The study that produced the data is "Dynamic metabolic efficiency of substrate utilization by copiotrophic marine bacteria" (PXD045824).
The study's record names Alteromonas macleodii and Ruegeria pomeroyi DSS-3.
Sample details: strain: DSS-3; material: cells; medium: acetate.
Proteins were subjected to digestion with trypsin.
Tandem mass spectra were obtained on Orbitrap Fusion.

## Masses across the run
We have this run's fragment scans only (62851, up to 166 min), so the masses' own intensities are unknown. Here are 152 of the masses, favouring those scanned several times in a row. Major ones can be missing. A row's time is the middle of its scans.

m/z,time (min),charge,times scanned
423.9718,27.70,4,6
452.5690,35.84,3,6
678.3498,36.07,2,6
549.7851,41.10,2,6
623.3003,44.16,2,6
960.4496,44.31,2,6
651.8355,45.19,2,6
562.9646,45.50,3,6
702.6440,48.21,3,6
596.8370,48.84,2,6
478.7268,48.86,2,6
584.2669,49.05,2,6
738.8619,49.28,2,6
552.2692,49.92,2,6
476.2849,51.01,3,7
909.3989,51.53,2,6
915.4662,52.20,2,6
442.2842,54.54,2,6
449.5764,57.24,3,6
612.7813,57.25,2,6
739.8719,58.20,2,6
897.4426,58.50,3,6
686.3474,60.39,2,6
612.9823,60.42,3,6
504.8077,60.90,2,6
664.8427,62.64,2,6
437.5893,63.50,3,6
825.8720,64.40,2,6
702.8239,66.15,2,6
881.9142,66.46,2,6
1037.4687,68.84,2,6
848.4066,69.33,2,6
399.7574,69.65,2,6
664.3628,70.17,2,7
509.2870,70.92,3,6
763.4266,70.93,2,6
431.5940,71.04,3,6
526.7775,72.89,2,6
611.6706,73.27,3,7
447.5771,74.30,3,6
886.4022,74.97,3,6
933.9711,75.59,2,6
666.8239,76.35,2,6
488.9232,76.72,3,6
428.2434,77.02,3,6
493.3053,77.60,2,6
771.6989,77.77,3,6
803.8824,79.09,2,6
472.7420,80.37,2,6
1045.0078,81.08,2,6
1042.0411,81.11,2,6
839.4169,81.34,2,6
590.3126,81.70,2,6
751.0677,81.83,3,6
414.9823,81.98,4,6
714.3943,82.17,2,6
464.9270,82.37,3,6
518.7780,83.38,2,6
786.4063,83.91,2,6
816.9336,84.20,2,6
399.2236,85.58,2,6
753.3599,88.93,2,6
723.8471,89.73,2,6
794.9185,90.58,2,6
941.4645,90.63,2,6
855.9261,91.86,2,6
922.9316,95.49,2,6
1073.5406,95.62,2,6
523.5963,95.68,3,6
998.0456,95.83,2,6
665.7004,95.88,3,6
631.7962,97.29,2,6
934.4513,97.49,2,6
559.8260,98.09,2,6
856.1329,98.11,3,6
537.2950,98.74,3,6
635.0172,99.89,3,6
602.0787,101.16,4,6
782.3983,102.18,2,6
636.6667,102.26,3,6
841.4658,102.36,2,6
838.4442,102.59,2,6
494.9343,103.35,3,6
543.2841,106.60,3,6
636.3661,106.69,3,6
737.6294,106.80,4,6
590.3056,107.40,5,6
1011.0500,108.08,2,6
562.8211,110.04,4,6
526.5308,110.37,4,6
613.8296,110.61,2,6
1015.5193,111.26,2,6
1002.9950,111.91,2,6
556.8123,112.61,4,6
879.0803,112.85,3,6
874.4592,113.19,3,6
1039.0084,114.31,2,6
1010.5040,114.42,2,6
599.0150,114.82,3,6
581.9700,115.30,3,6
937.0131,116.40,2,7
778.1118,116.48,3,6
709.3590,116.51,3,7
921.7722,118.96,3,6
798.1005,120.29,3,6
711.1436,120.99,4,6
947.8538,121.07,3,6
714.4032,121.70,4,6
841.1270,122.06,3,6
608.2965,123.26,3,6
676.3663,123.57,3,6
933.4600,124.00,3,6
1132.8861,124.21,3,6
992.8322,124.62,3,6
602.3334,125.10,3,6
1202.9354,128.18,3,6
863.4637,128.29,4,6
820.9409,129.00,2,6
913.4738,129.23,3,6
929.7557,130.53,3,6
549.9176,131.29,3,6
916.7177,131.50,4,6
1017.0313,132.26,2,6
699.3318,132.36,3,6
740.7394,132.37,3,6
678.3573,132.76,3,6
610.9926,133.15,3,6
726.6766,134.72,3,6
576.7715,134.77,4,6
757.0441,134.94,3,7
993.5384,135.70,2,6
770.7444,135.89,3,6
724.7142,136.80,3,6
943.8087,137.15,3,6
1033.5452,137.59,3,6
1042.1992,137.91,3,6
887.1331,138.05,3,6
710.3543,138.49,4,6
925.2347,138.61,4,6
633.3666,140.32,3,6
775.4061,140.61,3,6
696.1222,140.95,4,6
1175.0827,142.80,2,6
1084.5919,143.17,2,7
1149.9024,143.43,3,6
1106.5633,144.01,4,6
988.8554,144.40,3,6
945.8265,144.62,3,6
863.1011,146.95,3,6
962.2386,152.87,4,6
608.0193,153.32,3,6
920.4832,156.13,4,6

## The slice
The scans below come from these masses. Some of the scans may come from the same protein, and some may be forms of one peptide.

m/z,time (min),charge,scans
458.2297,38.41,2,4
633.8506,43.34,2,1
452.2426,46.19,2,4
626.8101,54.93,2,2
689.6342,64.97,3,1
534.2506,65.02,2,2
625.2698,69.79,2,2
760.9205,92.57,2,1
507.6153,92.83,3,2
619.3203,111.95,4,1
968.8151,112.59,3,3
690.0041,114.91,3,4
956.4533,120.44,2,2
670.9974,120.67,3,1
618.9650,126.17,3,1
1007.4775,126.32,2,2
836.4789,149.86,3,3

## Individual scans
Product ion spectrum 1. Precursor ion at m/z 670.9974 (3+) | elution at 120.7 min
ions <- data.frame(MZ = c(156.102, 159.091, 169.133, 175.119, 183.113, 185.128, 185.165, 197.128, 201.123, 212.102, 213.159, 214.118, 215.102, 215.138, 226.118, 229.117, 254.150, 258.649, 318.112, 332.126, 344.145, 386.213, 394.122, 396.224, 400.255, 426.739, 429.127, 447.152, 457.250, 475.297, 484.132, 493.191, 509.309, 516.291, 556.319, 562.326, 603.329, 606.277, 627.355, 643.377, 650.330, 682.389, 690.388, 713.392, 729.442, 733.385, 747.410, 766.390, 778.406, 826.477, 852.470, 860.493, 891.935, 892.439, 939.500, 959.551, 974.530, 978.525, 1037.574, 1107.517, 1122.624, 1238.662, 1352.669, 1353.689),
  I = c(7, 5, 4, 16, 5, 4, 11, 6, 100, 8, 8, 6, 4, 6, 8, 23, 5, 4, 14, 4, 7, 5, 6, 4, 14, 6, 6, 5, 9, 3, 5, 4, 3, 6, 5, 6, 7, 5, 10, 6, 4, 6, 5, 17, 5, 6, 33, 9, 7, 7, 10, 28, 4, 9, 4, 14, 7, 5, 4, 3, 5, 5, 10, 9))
Possible identities:
1. DICDVLDDYVIGQSTAKR (almost certain, 99%)
Peak annotations: y1+ 175.119; int VL-CO 185.165; a2+ 201.123; int VL 213.159; int DV 215.102; b2+ 229.117; int CDV 318.112; b3+ 332.126; int LDD 344.145; int DDY 394.122; b4+ 447.152; y4+ 475.297; int DDYV 493.191; y5+ 562.326; y6+ 690.388; y13++ 733.385; y7+ 747.410; y8+ 860.493; y16++ 891.935; y9+ 959.551; y10+ 1122.624; y12+ 1352.669

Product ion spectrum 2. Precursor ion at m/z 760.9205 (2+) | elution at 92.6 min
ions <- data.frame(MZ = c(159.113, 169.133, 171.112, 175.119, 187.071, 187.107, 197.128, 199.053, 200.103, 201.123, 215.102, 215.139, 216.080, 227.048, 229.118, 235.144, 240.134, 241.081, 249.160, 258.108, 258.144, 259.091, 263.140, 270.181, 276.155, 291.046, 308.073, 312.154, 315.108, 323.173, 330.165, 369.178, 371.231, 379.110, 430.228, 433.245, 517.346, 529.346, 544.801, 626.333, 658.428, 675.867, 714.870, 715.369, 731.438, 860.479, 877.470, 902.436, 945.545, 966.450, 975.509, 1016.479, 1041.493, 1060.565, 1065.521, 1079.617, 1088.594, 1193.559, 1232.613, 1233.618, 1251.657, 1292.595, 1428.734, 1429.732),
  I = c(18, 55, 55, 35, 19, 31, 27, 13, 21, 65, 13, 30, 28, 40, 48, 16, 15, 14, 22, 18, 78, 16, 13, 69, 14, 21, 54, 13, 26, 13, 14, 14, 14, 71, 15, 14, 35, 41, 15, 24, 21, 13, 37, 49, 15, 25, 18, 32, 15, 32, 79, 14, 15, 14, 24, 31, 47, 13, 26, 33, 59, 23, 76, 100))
Possible identities:
1. GIVYIDEVDKITR (almost certain, 99%)
Peak annotations: b2+ 171.112; y1+ 175.119; b3+ 270.181; b4+ 433.245; y4+ 517.346; y9++ 544.801; y10++ 626.333; y11++ 675.867; y6+ 731.438; y7+ 860.479; y8+ 975.509; y9+ 1088.594; y10+ 1251.657
Probable co-eluting peptide: C[Carbamidomethyl]M[Oxidation]AISVAVPVGDDTADRLIEK, charge 3, m/z 759.38; its peaks: y2+ 276.155; b2+ 308.073; b3+ 379.110; y5+ 658.428; y9+ 1060.565; y11+ 1232.613; y13+ 1428.734

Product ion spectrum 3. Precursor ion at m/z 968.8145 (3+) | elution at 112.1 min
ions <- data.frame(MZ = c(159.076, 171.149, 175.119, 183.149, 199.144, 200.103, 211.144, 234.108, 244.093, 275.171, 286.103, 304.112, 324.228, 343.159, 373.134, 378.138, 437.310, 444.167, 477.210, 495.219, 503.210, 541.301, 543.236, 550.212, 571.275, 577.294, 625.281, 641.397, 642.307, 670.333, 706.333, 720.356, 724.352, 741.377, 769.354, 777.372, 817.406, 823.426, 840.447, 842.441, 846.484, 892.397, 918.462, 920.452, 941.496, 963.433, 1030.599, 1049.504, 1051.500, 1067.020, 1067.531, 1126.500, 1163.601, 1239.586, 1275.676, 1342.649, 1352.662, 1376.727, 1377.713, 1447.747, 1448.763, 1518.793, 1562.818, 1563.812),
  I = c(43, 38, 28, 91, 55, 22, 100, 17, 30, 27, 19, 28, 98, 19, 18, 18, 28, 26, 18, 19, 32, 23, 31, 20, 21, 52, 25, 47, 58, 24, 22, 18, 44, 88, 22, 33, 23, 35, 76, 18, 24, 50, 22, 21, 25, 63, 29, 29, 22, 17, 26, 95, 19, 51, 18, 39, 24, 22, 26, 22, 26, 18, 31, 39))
Possible identities:
1. VVVNEEAVTSDAQPLLIYADAEKGSASAG (highly likely, 90%)
Peak annotations: int SA 159.076; a2+ 171.149; int PL-CO 183.149; b2+ 199.144; int AQ 200.103; int PL 211.144; y3+ 234.108; int NE 244.093; int TSD-H2O 286.103; int TSD 304.112; int PLL 324.228; int VNE 343.159; int NEE 373.134; int PLLI 437.310; b5+ 541.301; y7+ 577.294; b6+ 670.333; y8+ 706.333; b7-NH3+ 724.352; b7+ 741.377; y9+ 777.372; b8-NH3+ 823.426; b8+ 840.447; y10+ 892.397; b9+ 941.496; y11+ 963.433; y12+ 1126.500; y13+ 1239.586; b13+ 1342.649; y14+ 1352.662; y15-H2O+ 1447.747; y16+ 1562.818; y16+ isotope 1563.812

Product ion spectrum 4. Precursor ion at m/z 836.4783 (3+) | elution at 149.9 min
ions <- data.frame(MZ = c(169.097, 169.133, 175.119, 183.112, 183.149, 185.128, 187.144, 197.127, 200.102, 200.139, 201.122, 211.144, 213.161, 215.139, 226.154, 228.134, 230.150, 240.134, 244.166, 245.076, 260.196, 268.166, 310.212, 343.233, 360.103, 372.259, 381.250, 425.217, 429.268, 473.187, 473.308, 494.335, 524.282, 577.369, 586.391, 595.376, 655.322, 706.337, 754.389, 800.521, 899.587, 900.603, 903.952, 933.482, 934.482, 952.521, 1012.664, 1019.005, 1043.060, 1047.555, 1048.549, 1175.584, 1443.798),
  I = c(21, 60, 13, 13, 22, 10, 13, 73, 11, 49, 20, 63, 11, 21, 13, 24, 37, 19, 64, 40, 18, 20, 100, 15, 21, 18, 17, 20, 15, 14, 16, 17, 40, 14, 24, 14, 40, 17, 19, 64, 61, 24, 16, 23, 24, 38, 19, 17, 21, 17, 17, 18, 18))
Possible identities:
1. LPVLATLEDLDEDALVTILTKPK (almost certain, 99%)
Peak annotations: a2+ 183.149; b2+ 211.144; y2-H2O+ 226.154; y2+ 244.166; b3+ 310.212; int LTK 343.233; int DED 360.103; y3+ 372.259; int PVLA 381.250; int TILT 429.268; int EDLD 473.187; y4+ 473.308; b5+ 494.335; b6-H2O+ 577.369; y5+ 586.391; b6+ 595.376; y7+ 800.521; y8+ 899.587; b9+ 952.521; y9+ 1012.664; y19++ 1043.060

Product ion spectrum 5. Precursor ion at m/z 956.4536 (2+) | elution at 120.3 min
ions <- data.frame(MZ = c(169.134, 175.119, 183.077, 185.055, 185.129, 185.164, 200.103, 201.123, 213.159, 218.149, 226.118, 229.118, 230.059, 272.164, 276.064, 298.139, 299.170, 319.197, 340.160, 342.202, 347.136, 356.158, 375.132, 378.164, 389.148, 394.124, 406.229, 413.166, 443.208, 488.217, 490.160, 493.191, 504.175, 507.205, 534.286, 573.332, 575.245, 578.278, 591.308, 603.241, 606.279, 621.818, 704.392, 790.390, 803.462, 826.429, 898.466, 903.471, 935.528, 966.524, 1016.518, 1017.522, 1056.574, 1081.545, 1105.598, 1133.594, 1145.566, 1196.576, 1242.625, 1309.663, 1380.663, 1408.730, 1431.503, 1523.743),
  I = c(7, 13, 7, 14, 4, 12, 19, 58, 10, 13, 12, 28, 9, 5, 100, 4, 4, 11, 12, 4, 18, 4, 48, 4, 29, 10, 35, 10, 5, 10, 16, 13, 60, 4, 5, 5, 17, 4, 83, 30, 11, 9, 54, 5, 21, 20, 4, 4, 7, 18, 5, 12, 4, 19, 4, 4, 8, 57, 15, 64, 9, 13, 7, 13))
Possible identities:
1. DIC[Carbamidomethyl]DVLDDYVIGQSTAK (almost certain, 99%)
Peak annotations: int VL-CO 185.164; a2+ 201.123; int VL 213.159; y2+ 218.149; b2+ 229.118; int C[Carbamidomethyl]D 276.064; int IGQ 299.170; y3+ 319.197; int C[Carbamidomethyl]DV 375.132; int DYV 378.164; b3+ 389.148; int DDY 394.124; y4+ 406.229; int IC[Carbamidomethyl]DV 488.217; int DDYV 493.191; b4+ 504.175; int LDDY 507.205; y5+ 534.286; a5+ 575.245; y6+ 591.308; b5+ 603.241; y7+ 704.392; y8+ 803.462; y9+ 966.524; y10+ 1081.545; y11+ 1196.576; y12+ 1309.663; y13+ 1408.730; y14+ 1523.743

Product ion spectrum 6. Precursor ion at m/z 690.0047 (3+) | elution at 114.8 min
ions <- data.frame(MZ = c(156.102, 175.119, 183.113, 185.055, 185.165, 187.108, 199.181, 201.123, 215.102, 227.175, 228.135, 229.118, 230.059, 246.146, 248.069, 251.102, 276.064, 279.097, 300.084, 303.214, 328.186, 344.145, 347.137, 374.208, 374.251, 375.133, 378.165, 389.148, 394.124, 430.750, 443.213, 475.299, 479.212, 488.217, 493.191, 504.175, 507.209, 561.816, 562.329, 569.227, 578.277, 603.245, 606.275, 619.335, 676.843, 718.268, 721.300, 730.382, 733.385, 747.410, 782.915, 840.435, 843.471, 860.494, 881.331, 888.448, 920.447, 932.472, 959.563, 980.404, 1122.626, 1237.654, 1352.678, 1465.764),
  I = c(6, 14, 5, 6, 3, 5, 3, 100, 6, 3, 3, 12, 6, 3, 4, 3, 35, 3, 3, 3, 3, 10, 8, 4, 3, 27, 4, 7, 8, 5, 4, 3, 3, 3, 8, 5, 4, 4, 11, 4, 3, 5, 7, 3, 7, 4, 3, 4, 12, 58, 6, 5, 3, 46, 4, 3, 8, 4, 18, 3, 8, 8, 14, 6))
Relative to scan 1, this peptide measures about 57.02 Da heavier. The peaks in common include that scan's y4+, y5+, y7+, y8+, y9+, y10+, y12+ and y13++. Moved by the same mass, divided by the ion's charge: that scan's b3+ to 389.148, b4+ to 504.175, y16++ to 920.447.
Possible identities:
1. DIC[Carbamidomethyl]DVLDDYVIGQSTAKR (almost certain, 99%)
Peak annotations: y1+ 175.119; int DV-CO 187.108; a2+ 201.123; int DV 215.102; b2+ 229.118; int C[Carbamidomethyl]D-CO 248.069; int DY-CO 251.102; int C[Carbamidomethyl]D 276.064; int DY 279.097; y2+ 303.214; int DVL 328.186; int LDD 344.145; y7++ 374.208; y3+ 374.251; int C[Carbamidomethyl]DV 375.133; int DYV 378.165; b3+ 389.148; int DDY 394.124; y8++ 430.750; int DVLD 443.213; y4+ 475.299; int IC[Carbamidomethyl]DV 488.217; int DDYV 493.191; b4+ 504.175; int LDDY 507.209; y10++ 561.816; y5+ 562.329; b5+ 603.245; y11++ 619.335; y12++ 676.843; y7-NH3+ 730.382; y13++ 733.385; y7+ 747.410; y14++ 782.915; y15++ 840.435; y8-NH3+ 843.471; y8+ 860.494; y16++ 920.447; y9+ 959.563; y10+ 1122.626; y11+ 1237.654; y12+ 1352.678; y13+ 1465.764

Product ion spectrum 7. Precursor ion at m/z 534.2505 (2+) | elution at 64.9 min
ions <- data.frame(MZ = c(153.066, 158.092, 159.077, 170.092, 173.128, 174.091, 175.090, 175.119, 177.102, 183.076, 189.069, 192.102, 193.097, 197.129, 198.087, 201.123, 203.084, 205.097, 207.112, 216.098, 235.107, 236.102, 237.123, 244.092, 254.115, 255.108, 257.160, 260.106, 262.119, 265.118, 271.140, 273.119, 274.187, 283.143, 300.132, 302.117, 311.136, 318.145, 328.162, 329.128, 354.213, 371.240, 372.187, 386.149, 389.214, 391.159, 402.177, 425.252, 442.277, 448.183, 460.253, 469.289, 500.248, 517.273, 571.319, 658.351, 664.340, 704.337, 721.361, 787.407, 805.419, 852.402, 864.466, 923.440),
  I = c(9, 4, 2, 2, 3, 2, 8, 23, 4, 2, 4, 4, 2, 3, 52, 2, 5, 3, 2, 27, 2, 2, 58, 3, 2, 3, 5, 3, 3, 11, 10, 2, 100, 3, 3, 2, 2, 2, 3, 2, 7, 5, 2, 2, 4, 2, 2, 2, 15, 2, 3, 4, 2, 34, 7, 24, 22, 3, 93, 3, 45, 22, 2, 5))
Possible identities:
1. GSAMGFGADVR (almost certain, 99%)
Peak annotations: y1-NH3+ 158.092; int SA 159.077; int AM-CO 175.090; y1+ 175.119; int GF-CO 177.102; int MG 189.069; b3-H2O+ 198.087; int AM 203.084; int GF 205.097; b3+ 216.098; int GAD 244.092; y2-NH3+ 257.160; int AMG 260.106; int GFG 262.119; y2+ 274.187; b4-H2O+ 329.128; y3-NH3+ 372.187; b5-H2O+ 386.149; y3+ 389.214; int FGAD 391.159; y4+ 460.253; y5-NH3+ 500.248; y5+ 517.273; y6+ 664.340; y7-NH3+ 704.337; y7+ 721.361; y8+ 852.402; y9+ 923.440

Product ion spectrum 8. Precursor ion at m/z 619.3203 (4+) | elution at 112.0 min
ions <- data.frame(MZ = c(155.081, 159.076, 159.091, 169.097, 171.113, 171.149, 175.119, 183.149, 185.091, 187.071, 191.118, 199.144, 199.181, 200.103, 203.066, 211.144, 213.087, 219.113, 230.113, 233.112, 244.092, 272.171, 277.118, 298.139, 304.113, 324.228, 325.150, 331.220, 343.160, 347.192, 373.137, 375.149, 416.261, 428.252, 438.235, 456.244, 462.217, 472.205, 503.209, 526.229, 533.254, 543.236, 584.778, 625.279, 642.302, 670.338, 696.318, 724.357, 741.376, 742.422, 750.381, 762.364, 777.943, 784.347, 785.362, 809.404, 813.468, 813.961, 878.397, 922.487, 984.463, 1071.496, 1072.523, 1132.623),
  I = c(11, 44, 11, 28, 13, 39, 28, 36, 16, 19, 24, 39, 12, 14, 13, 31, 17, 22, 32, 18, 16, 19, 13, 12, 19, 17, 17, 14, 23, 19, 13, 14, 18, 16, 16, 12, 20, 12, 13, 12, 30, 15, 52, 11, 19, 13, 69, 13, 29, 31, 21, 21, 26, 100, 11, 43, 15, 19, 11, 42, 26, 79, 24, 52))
Compared with scan 3, the neutral mass is about 430.17 Da lighter. Shared peaks include scan 3's b2+, b6+ and b7+. Moved by the same mass: scan 3's y10+ to 462.217 (y4+ here), y11+ to 533.254 (y5+ here), y12+ to 696.318 (y6+ here), y13+ to 809.404 (y7+ here), y14+ to 922.487 (y8+ here).
Possible identities:
1. VVVNEEAVTSDAQPLLIYADAEK (highly likely, 90%)
Peak annotations: a2+ 171.149; b2+ 199.144; int TSD 304.113; int PLL 324.228; int VNE-H2O 325.150; int VNE 343.160; y3+ 347.192; int NEE 373.137; int TSDA 375.149; y4+ 462.217; int VNEE 472.205; y5+ 533.254; b6+ 670.338; y6+ 696.318; b7-NH3+ 724.357; b7+ 741.376; y7+ 809.404; y8+ 922.487; y10+ 1132.623

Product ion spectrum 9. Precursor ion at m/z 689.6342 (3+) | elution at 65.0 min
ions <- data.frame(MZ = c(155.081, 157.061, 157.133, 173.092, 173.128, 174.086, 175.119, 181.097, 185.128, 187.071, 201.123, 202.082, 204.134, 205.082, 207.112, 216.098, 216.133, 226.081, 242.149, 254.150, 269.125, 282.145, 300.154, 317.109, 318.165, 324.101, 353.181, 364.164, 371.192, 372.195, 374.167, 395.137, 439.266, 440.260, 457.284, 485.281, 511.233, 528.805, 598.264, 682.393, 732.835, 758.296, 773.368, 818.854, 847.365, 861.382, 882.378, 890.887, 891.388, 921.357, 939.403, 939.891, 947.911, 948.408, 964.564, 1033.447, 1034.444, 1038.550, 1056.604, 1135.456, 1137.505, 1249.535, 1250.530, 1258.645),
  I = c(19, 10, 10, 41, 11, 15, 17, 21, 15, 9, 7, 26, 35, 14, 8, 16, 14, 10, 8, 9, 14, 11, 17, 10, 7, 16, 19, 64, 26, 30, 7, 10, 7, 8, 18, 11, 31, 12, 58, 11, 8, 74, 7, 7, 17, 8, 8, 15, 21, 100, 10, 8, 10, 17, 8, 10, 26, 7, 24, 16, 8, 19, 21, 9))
Possible identities:
1. ATNSGGDSKNTLYC[Carbamidomethyl]SFC[Carbamidomethyl]GK (almost certain, 99%)
Peak annotations: b2-H2O+ 155.081; b2+ 173.092; int NS-CO 174.086; int NS 202.082; y2+ 204.134; int TN 216.098; int SK 216.133; b3-H2O+ 269.125; int SGGD 317.109; int YC[Carbamidomethyl] 324.101; y3+ 364.164; b4+ 374.167; int C[Carbamidomethyl]SF 395.137; y4+ 511.233; y5+ 598.264; y12++ 732.835; y6+ 758.296; y14++ 818.854; y15++ 847.365; y16-NH3++ 882.378; y16++ 890.887; y16++ isotope 891.388; y7+ 921.357; y17-NH3++ 939.403; y17++ 947.911; y17++ isotope 948.408; b11+ 1033.447; y8+ 1034.444; y10+ 1249.535; y10+ isotope 1250.530

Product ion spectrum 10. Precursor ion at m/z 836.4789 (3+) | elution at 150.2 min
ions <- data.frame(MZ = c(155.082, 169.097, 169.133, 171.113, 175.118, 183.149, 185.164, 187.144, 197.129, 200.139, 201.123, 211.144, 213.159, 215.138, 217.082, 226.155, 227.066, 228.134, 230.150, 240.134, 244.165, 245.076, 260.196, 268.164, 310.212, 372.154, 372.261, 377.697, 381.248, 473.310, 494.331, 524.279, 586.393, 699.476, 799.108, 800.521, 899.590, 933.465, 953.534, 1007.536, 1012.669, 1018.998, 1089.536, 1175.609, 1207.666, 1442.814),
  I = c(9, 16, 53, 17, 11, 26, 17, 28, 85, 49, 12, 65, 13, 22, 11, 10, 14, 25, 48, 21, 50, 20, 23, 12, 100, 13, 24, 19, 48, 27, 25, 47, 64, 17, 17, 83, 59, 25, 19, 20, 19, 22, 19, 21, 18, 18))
The same precursor as scan 4 and at about the same time. The peaks in common include that scan's b5+, y2+, y3+, y4+, y5+, y7+, y8+ and y9+.
Possible identities:
1. LPVLATLEDLDEDALVTILTKPK (almost certain, 98%)
Peak annotations: int PV-CO 169.133; a2+ 183.149; int VL-CO 185.164; int TL-CO 187.144; int PV 197.129; int VT 201.123; b2+ 211.144; int VL 213.159; int TL 215.138; int ED-CO 217.082; y2-H2O+ 226.155; int ED-H2O 227.066; int TK 230.150; y2+ 244.165; int ED 245.076; b3+ 310.212; y3+ 372.261; int PVLA 381.248; y4+ 473.310; b5+ 494.331; y5+ 586.393; y6+ 699.476; y7+ 800.521; y8+ 899.590; y18++ 1007.536; y9+ 1012.669; y13+ 1442.814

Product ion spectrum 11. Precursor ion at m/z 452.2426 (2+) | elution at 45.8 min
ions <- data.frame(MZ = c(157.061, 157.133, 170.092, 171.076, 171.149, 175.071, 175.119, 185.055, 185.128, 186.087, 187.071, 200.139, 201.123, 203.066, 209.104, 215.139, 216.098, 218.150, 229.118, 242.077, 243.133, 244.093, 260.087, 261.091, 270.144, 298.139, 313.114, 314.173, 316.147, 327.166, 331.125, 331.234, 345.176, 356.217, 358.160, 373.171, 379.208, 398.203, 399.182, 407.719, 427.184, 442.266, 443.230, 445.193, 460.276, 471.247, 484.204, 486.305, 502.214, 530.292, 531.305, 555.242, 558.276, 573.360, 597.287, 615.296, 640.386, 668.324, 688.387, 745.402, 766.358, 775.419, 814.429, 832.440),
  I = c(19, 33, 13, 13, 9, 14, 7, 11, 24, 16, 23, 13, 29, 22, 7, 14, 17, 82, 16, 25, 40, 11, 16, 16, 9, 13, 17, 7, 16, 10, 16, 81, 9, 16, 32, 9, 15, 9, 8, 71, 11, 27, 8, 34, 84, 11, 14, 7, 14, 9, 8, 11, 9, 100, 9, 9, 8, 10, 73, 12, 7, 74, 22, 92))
Possible identities:
1. AGSDIELAK (almost certain, 99%)
Peak annotations: int LA-CO 157.133; int SD-CO 175.071; int SD-H2O 185.055; int LA 185.128; y2-H2O+ 200.139; y2-NH3+ 201.123; int SD 203.066; int IE-CO 215.139; b3+ 216.098; y2+ 218.150; int DI 229.118; int GSD-H2O 242.077; int IE 243.133; int GSD 260.087; b4-H2O+ 313.114; int ELA 314.173; b4+ 331.125; y3+ 331.234; int IEL 356.217; int DIE 358.160; int GSDI 373.171; y7-H2O++ 379.208; y8-H2O++ 407.719; y4-H2O+ 442.266; int SDIE 445.193; y4+ 460.276; int DIEL 471.247; b6-H2O+ 555.242; y5+ 573.360; b7-H2O+ 668.324; y6+ 688.387; y7+ 775.419; y8-H2O+ 814.429; y8+ 832.440

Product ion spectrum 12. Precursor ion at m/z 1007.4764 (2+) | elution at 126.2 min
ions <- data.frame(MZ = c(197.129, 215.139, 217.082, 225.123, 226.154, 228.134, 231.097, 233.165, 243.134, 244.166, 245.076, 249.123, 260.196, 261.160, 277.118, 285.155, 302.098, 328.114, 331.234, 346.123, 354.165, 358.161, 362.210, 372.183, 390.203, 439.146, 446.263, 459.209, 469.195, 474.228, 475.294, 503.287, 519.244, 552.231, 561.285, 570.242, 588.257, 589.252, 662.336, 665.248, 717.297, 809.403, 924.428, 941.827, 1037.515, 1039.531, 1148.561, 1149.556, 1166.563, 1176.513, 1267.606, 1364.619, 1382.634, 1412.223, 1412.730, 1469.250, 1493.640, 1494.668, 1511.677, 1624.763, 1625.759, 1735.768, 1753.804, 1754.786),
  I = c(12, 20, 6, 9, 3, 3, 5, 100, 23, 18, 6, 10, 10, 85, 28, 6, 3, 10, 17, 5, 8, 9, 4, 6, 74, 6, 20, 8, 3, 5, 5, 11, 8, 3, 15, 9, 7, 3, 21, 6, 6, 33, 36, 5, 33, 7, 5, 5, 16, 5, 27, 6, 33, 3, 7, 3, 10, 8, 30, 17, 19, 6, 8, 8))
Possible identities:
1. LFELEDTELDFTDDALK (almost certain, 99%)
Peak annotations: int EL-CO 215.139; int DT 217.082; int EL-H2O 225.123; int TE 231.097; a2+ 233.165; int EL 243.134; int ED 245.076; int FT 249.123; y2+ 260.196; b2+ 261.160; int FE 277.118; int DDA 302.098; int EDT-H2O 328.114; y3+ 331.234; int EDT 346.123; int LED 358.161; a3+ 362.210; b3+ 390.203; y4+ 446.263; int LEDT 459.209; a4+ 475.294; b4+ 503.287; int FELE 519.244; y5+ 561.285; y6+ 662.336; y7+ 809.403; y8+ 924.428; y9+ 1037.515; y10+ 1166.563; y11+ 1267.606; y12-H2O+ 1364.619; y12+ 1382.634; y13+ 1511.677; y14+ 1624.763; y14+ isotope 1625.759; y15+ 1753.804

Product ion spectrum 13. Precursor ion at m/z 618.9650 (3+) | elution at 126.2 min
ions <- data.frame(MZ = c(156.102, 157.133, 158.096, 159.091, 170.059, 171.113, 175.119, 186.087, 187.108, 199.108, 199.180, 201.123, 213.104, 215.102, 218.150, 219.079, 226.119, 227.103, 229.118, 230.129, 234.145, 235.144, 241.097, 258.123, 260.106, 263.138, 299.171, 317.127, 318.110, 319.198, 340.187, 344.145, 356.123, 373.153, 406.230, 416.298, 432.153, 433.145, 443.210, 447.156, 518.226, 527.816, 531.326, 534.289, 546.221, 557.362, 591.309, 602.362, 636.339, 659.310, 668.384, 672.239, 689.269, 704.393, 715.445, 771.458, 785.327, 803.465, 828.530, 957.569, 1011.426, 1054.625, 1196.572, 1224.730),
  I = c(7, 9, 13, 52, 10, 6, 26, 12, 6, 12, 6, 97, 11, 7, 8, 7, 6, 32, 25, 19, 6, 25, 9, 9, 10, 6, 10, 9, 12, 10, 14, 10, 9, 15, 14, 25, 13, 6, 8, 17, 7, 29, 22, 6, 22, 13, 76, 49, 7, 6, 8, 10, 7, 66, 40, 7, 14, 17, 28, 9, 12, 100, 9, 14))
Compared with scan 5, this peptide measures about 57.02 Da lighter. The peaks in common include that scan's y2+, y3+, y4+, y5+, y6+, y7+, y8+ and y11+. Moved by the same mass: scan 5's b4+ to 447.156, b5+ to 546.221.
Possible identities:
1. DICDVLDDYVIGQSTAK (almost certain, 99%)
Peak annotations: a2+ 201.123; y2+ 218.150; b2+ 229.118; int IGQ 299.171; int CDV 318.110; y3+ 319.198; int LDD 344.145; y4+ 406.230; b4+ 447.156; a5+ 518.226; y5+ 534.289; b5+ 546.221; y6+ 591.309; b6+ 659.310; y7+ 704.393; y8+ 803.465; y11+ 1196.572

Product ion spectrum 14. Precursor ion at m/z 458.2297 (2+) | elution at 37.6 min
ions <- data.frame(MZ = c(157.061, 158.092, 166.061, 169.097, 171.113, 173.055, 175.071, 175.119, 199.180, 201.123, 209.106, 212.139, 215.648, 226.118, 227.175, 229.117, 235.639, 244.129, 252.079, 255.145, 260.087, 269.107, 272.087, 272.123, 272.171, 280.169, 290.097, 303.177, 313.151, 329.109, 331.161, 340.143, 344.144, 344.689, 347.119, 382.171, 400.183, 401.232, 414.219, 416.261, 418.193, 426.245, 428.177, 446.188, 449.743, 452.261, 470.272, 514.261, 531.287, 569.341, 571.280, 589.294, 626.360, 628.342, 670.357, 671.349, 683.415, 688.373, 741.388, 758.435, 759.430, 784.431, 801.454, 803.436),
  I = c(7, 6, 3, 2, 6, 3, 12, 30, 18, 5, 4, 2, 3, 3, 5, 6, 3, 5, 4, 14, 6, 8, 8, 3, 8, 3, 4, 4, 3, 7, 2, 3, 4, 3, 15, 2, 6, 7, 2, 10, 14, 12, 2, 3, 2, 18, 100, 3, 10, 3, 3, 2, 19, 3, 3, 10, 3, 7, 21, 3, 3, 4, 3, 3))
Possible identities:
1. SSDGVPTPR (almost certain, 99%)
Peak annotations: b2-H2O+ 157.061; y1-NH3+ 158.092; int DG 173.055; b2+ 175.071; y1+ 175.119; y4++ 235.639; y2-NH3+ 255.145; int SDG 260.087; b3-H2O+ 272.087; int DGV 272.123; y2+ 272.171; b3+ 290.097; b4-H2O+ 329.109; b4+ 347.119; a5+ 418.193; b5-H2O+ 428.177; b5+ 446.188; y4-H2O+ 452.261; y4+ 470.272; y5+ 569.341; y6+ 626.360; y7+ 741.388

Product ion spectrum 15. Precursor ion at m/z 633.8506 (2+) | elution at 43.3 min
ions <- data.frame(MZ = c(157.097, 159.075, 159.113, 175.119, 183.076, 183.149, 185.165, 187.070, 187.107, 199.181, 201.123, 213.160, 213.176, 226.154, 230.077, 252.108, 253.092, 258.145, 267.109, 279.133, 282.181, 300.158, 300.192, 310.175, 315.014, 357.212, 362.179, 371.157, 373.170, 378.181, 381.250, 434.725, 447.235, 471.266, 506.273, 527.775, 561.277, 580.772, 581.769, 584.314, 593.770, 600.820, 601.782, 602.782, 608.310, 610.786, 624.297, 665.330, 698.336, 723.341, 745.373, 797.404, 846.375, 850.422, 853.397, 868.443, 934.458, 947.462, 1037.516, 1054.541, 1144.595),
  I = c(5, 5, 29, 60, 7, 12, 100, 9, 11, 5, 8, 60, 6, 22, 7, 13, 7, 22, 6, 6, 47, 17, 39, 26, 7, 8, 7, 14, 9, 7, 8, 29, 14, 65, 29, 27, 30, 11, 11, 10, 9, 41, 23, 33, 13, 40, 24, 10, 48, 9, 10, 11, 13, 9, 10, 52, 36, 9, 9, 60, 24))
Possible identities:
1. VLSVAVHNHYK (almost certain, 99%)
Peak annotations: int SV-CO 159.113; a2+ 185.165; int SV 187.107; int LS 201.123; b2+ 213.160; int HN 252.108; int SVA 258.145; b3-H2O+ 282.181; b3+ 300.192; y2+ 310.175; int SVAV 357.212; b4-H2O+ 381.250; y7++ 434.725; y3+ 447.235; y9++ 527.775; y4+ 561.277; y10++ 584.314; y5+ 698.336; y6+ 797.404; y7+ 868.443; y9-NH3+ 1037.516; y9+ 1054.541

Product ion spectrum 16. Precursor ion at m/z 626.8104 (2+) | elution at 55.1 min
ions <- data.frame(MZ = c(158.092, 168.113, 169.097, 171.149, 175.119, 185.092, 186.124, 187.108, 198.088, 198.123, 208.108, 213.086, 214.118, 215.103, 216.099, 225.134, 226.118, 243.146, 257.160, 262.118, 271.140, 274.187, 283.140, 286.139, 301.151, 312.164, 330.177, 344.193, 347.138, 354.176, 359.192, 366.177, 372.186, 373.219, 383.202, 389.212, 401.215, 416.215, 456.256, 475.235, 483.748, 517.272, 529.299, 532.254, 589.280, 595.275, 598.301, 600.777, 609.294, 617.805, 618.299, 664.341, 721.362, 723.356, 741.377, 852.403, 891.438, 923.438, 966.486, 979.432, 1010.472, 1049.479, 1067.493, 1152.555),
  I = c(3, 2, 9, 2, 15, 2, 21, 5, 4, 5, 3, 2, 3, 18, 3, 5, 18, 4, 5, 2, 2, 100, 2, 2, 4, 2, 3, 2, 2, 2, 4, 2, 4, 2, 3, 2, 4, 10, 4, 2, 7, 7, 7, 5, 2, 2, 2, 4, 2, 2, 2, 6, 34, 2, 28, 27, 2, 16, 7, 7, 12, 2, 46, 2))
Compared with scan 7, the neutral mass is about 185.12 Da heavier. The peaks in common include that scan's y1+, y2+, y3+, y5+, y6+, y7+, y8+ and y9+. Shifted by that mass: scan 7's b3+ to 401.215 (b5+ here).
Possible identities:
1. GKGSAMGFGADVR (almost certain, 99%)
Peak annotations: y1-NH3+ 158.092; b2-H2O+ 168.113; b2-NH3+ 169.097; y1+ 175.119; b2+ 186.124; int GSA-H2O 198.088; int GSA 216.099; b3-H2O+ 225.134; b3-NH3+ 226.118; b3+ 243.146; y2-NH3+ 257.160; int GFG 262.118; y2+ 274.187; b7-H2O++ 286.139; b4-H2O+ 312.164; b4+ 330.177; int KGSA 344.193; int GSAM 347.138; y3-NH3+ 372.186; a5+ 373.219; b5-H2O+ 383.202; y3+ 389.212; b5+ 401.215; y5+ 517.272; b6+ 532.254; b7+ 589.280; y12++ 598.301; p-H2O++ 617.805; p-NH3++ 618.299; y6+ 664.341; y7+ 721.362; y8+ 852.403; y9+ 923.438; b11+ 979.432; y10+ 1010.472; y11-H2O+ 1049.479; y11+ 1067.493
Probable co-eluting peptide: VDAPQPDIGPDK, charge 2, m/z 626.31; its peaks: b2+ 215.103; y3+ 359.192; y4+ 416.215; y5+ 529.299; y7+ 741.377; y9+ 966.486; y11+ 1152.555

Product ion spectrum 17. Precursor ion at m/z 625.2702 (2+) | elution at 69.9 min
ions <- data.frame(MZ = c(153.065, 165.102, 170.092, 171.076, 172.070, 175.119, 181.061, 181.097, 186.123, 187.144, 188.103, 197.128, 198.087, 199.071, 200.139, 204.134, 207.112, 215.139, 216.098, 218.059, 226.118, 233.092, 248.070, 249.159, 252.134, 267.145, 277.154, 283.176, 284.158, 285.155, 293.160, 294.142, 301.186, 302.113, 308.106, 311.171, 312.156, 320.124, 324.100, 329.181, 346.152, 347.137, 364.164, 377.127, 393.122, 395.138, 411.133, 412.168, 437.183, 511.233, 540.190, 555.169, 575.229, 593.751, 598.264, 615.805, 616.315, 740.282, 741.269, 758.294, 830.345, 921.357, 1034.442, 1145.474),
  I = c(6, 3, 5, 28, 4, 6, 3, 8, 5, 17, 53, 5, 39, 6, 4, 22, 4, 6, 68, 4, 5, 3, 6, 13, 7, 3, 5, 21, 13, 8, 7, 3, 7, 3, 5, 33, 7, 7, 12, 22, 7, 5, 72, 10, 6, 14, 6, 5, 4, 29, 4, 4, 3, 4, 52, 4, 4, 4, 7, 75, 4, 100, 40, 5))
Compared with scan 9, the neutral mass is about 817.35 Da lighter. The peaks in common include scan 9's y2+, y3+, y4+, y5+, y6+, y7+ and y8+. Shifted by that mass: scan 9's b11+ to 216.098 (b2+ here).
Possible identities:
1. NTLYC[Carbamidomethyl]SFC[Carbamidomethyl]GK (almost certain, 99%)
Peak annotations: y2-H2O+ 186.123; int TL-CO 187.144; a2+ 188.103; int TL-H2O 197.128; b2-H2O+ 198.087; b2-NH3+ 199.071; y2+ 204.134; int TL 215.139; b2+ 216.098; int C[Carbamidomethyl]G 218.059; int C[Carbamidomethyl]S 248.070; int LY-CO 249.159; int LY 277.154; a3+ 301.186; int FC[Carbamidomethyl] 308.106; b3-H2O+ 311.171; b3-NH3+ 312.156; int YC[Carbamidomethyl] 324.100; b3+ 329.181; y3-H2O+ 346.152; y3-NH3+ 347.137; y3+ 364.164; int C[Carbamidomethyl]SF-H2O 377.127; int YC[Carbamidomethyl]S-H2O 393.122; int C[Carbamidomethyl]SF 395.138; int YC[Carbamidomethyl]S 411.133; int LYC[Carbamidomethyl] 437.183; y4+ 511.233; int C[Carbamidomethyl]SFC[Carbamidomethyl] 555.169; y5+ 598.264; y6-H2O+ 740.282; y6-NH3+ 741.269; y6+ 758.294; y7+ 921.357; y8+ 1034.442

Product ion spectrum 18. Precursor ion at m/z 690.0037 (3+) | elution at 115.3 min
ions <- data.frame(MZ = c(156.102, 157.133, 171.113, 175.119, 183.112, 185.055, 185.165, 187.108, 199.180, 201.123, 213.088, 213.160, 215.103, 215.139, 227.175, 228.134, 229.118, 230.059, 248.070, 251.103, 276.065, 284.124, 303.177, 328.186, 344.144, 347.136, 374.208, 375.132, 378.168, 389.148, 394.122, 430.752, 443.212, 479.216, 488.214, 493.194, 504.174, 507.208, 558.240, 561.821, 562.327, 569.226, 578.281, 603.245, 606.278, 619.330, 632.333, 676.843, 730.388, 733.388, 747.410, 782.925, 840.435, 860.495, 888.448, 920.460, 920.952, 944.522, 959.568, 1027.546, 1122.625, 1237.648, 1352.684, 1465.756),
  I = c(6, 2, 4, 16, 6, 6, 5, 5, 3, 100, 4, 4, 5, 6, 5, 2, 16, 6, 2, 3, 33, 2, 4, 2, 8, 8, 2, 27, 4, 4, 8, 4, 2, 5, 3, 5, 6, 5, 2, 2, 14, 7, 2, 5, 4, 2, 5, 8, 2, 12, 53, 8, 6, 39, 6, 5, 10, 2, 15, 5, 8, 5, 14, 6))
The same precursor as scan 6. Recurring here: scan 6's y11++, y12+, y12++, y13+, y13++, y14++, y15++ and y16++.
Possible identities:
1. DIC[Carbamidomethyl]DVLDDYVIGQSTAKR (almost certain, 99%)
Peak annotations: int IG 171.113; y1+ 175.119; int VL-CO 185.165; int DV-CO 187.108; a2+ 201.123; int VL 213.160; int DV 215.103; b2+ 229.118; int C[Carbamidomethyl]D-CO 248.070; int C[Carbamidomethyl]D 276.065; int DVL 328.186; int LDD 344.144; y7++ 374.208; int C[Carbamidomethyl]DV 375.132; int DYV 378.168; b3+ 389.148; int DDY 394.122; y8++ 430.752; int DVLD 443.212; int IC[Carbamidomethyl]DV 488.214; int DDYV 493.194; b4+ 504.174; int LDDY 507.208; y10++ 561.821; y5+ 562.327; b5+ 603.245; y11++ 619.330; y12++ 676.843; y7-NH3+ 730.388; y13++ 733.388; y7+ 747.410; y14++ 782.925; y15++ 840.435; y8+ 860.495; y16++ 920.460; y9+ 959.568; y10+ 1122.625; y11+ 1237.648; y12+ 1352.684; y13+ 1465.756

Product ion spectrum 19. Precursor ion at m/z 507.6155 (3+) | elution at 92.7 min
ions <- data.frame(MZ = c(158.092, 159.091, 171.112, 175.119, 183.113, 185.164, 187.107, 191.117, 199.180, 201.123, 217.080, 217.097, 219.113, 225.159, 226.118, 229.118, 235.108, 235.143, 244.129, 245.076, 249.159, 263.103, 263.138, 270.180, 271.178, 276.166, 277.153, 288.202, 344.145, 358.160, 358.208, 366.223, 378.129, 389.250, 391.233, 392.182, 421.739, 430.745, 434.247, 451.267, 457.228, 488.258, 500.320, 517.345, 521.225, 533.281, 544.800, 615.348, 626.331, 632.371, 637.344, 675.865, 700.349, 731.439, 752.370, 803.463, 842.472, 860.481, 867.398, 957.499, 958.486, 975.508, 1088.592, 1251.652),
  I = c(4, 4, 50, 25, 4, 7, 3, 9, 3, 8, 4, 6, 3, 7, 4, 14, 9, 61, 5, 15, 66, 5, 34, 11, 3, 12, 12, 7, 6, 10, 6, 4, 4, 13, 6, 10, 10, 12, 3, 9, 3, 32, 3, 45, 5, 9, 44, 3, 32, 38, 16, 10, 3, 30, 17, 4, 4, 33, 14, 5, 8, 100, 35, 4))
Same neutral mass as scan 2, in a different charge state and at about the same time. Shared peaks include scan 2's y6+, y7+, y8+, y9+, y9++, y10+, y10++ and y11++.
Possible identities:
1. GIVYIDEVDKITR (almost certain, 99%)
Peak annotations: y1-NH3+ 158.092; b2+ 171.112; y1+ 175.119; int ID-CO 201.123; int DE-CO 217.080; int ID 229.118; int VY-CO 235.143; int DK 244.129; int DE 245.076; int YI-CO 249.159; int VY 263.138; b3+ 270.180; y2+ 276.166; int YI 277.153; int DEV 344.145; int IDE 358.160; y6++ 366.223; y3+ 389.250; int YID 392.182; y7-H2O++ 421.739; y7++ 430.745; int IDEV 457.228; y8++ 488.258; y4-NH3+ 500.320; y4+ 517.345; int YIDE 521.225; y9++ 544.800; y5-NH3+ 615.348; y10++ 626.331; y5+ 632.371; y11++ 675.865; y6+ 731.439; y7-H2O+ 842.472; y7+ 860.481; y8-H2O+ 957.499; y8-NH3+ 958.486; y8+ 975.508; y9+ 1088.592; y10+ 1251.652

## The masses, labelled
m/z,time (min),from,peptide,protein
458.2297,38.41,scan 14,SSDGVPTPR,clpX
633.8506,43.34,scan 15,VLSVAVHNHYK,clpX
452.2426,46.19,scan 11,AGSDIELAK,clpX
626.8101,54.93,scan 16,GKGSAMGFGADVR,clpX
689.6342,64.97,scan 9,ATNSGGDSKNTLYC[Carbamidomethyl]SFC[Carbamidomethyl]GK,clpX
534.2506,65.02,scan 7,GSAMGFGADVR,clpX
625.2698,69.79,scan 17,NTLYC[Carbamidomethyl]SFC[Carbamidomethyl]GK,clpX
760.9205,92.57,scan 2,GIVYIDEVDKITR,clpX
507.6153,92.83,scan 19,GIVYIDEVDKITR,clpX
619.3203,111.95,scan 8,VVVNEEAVTSDAQPLLIYADAEK,clpX
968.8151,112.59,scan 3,VVVNEEAVTSDAQPLLIYADAEKGSASAG,clpX
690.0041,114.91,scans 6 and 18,DIC[Carbamidomethyl]DVLDDYVIGQSTAKR,clpX
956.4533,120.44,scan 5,DIC[Carbamidomethyl]DVLDDYVIGQSTAK,clpX
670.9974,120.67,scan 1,DICDVLDDYVIGQSTAKR,clpX
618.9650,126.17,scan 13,DICDVLDDYVIGQSTAK,clpX
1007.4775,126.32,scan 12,LFELEDTELDFTDDALK,clpX
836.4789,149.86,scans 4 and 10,LPVLATLEDLDEDALVTILTKPK,clpX

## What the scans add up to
- Scans 1, 2, 3, 4, 5, 6, 7, 8, 9, 10, 11, 12, 13, 14, 15, 16, 17, 18 and 19: 14 peptides of ATP-dependent Clp protease ATP-binding subunit ClpX (clpX, Q5LUP9). These scans cover residues 2-20, 59-96, 104-112, 179-191, 262-274, 306-328, 338-354 and 394-422 of its 422 residues.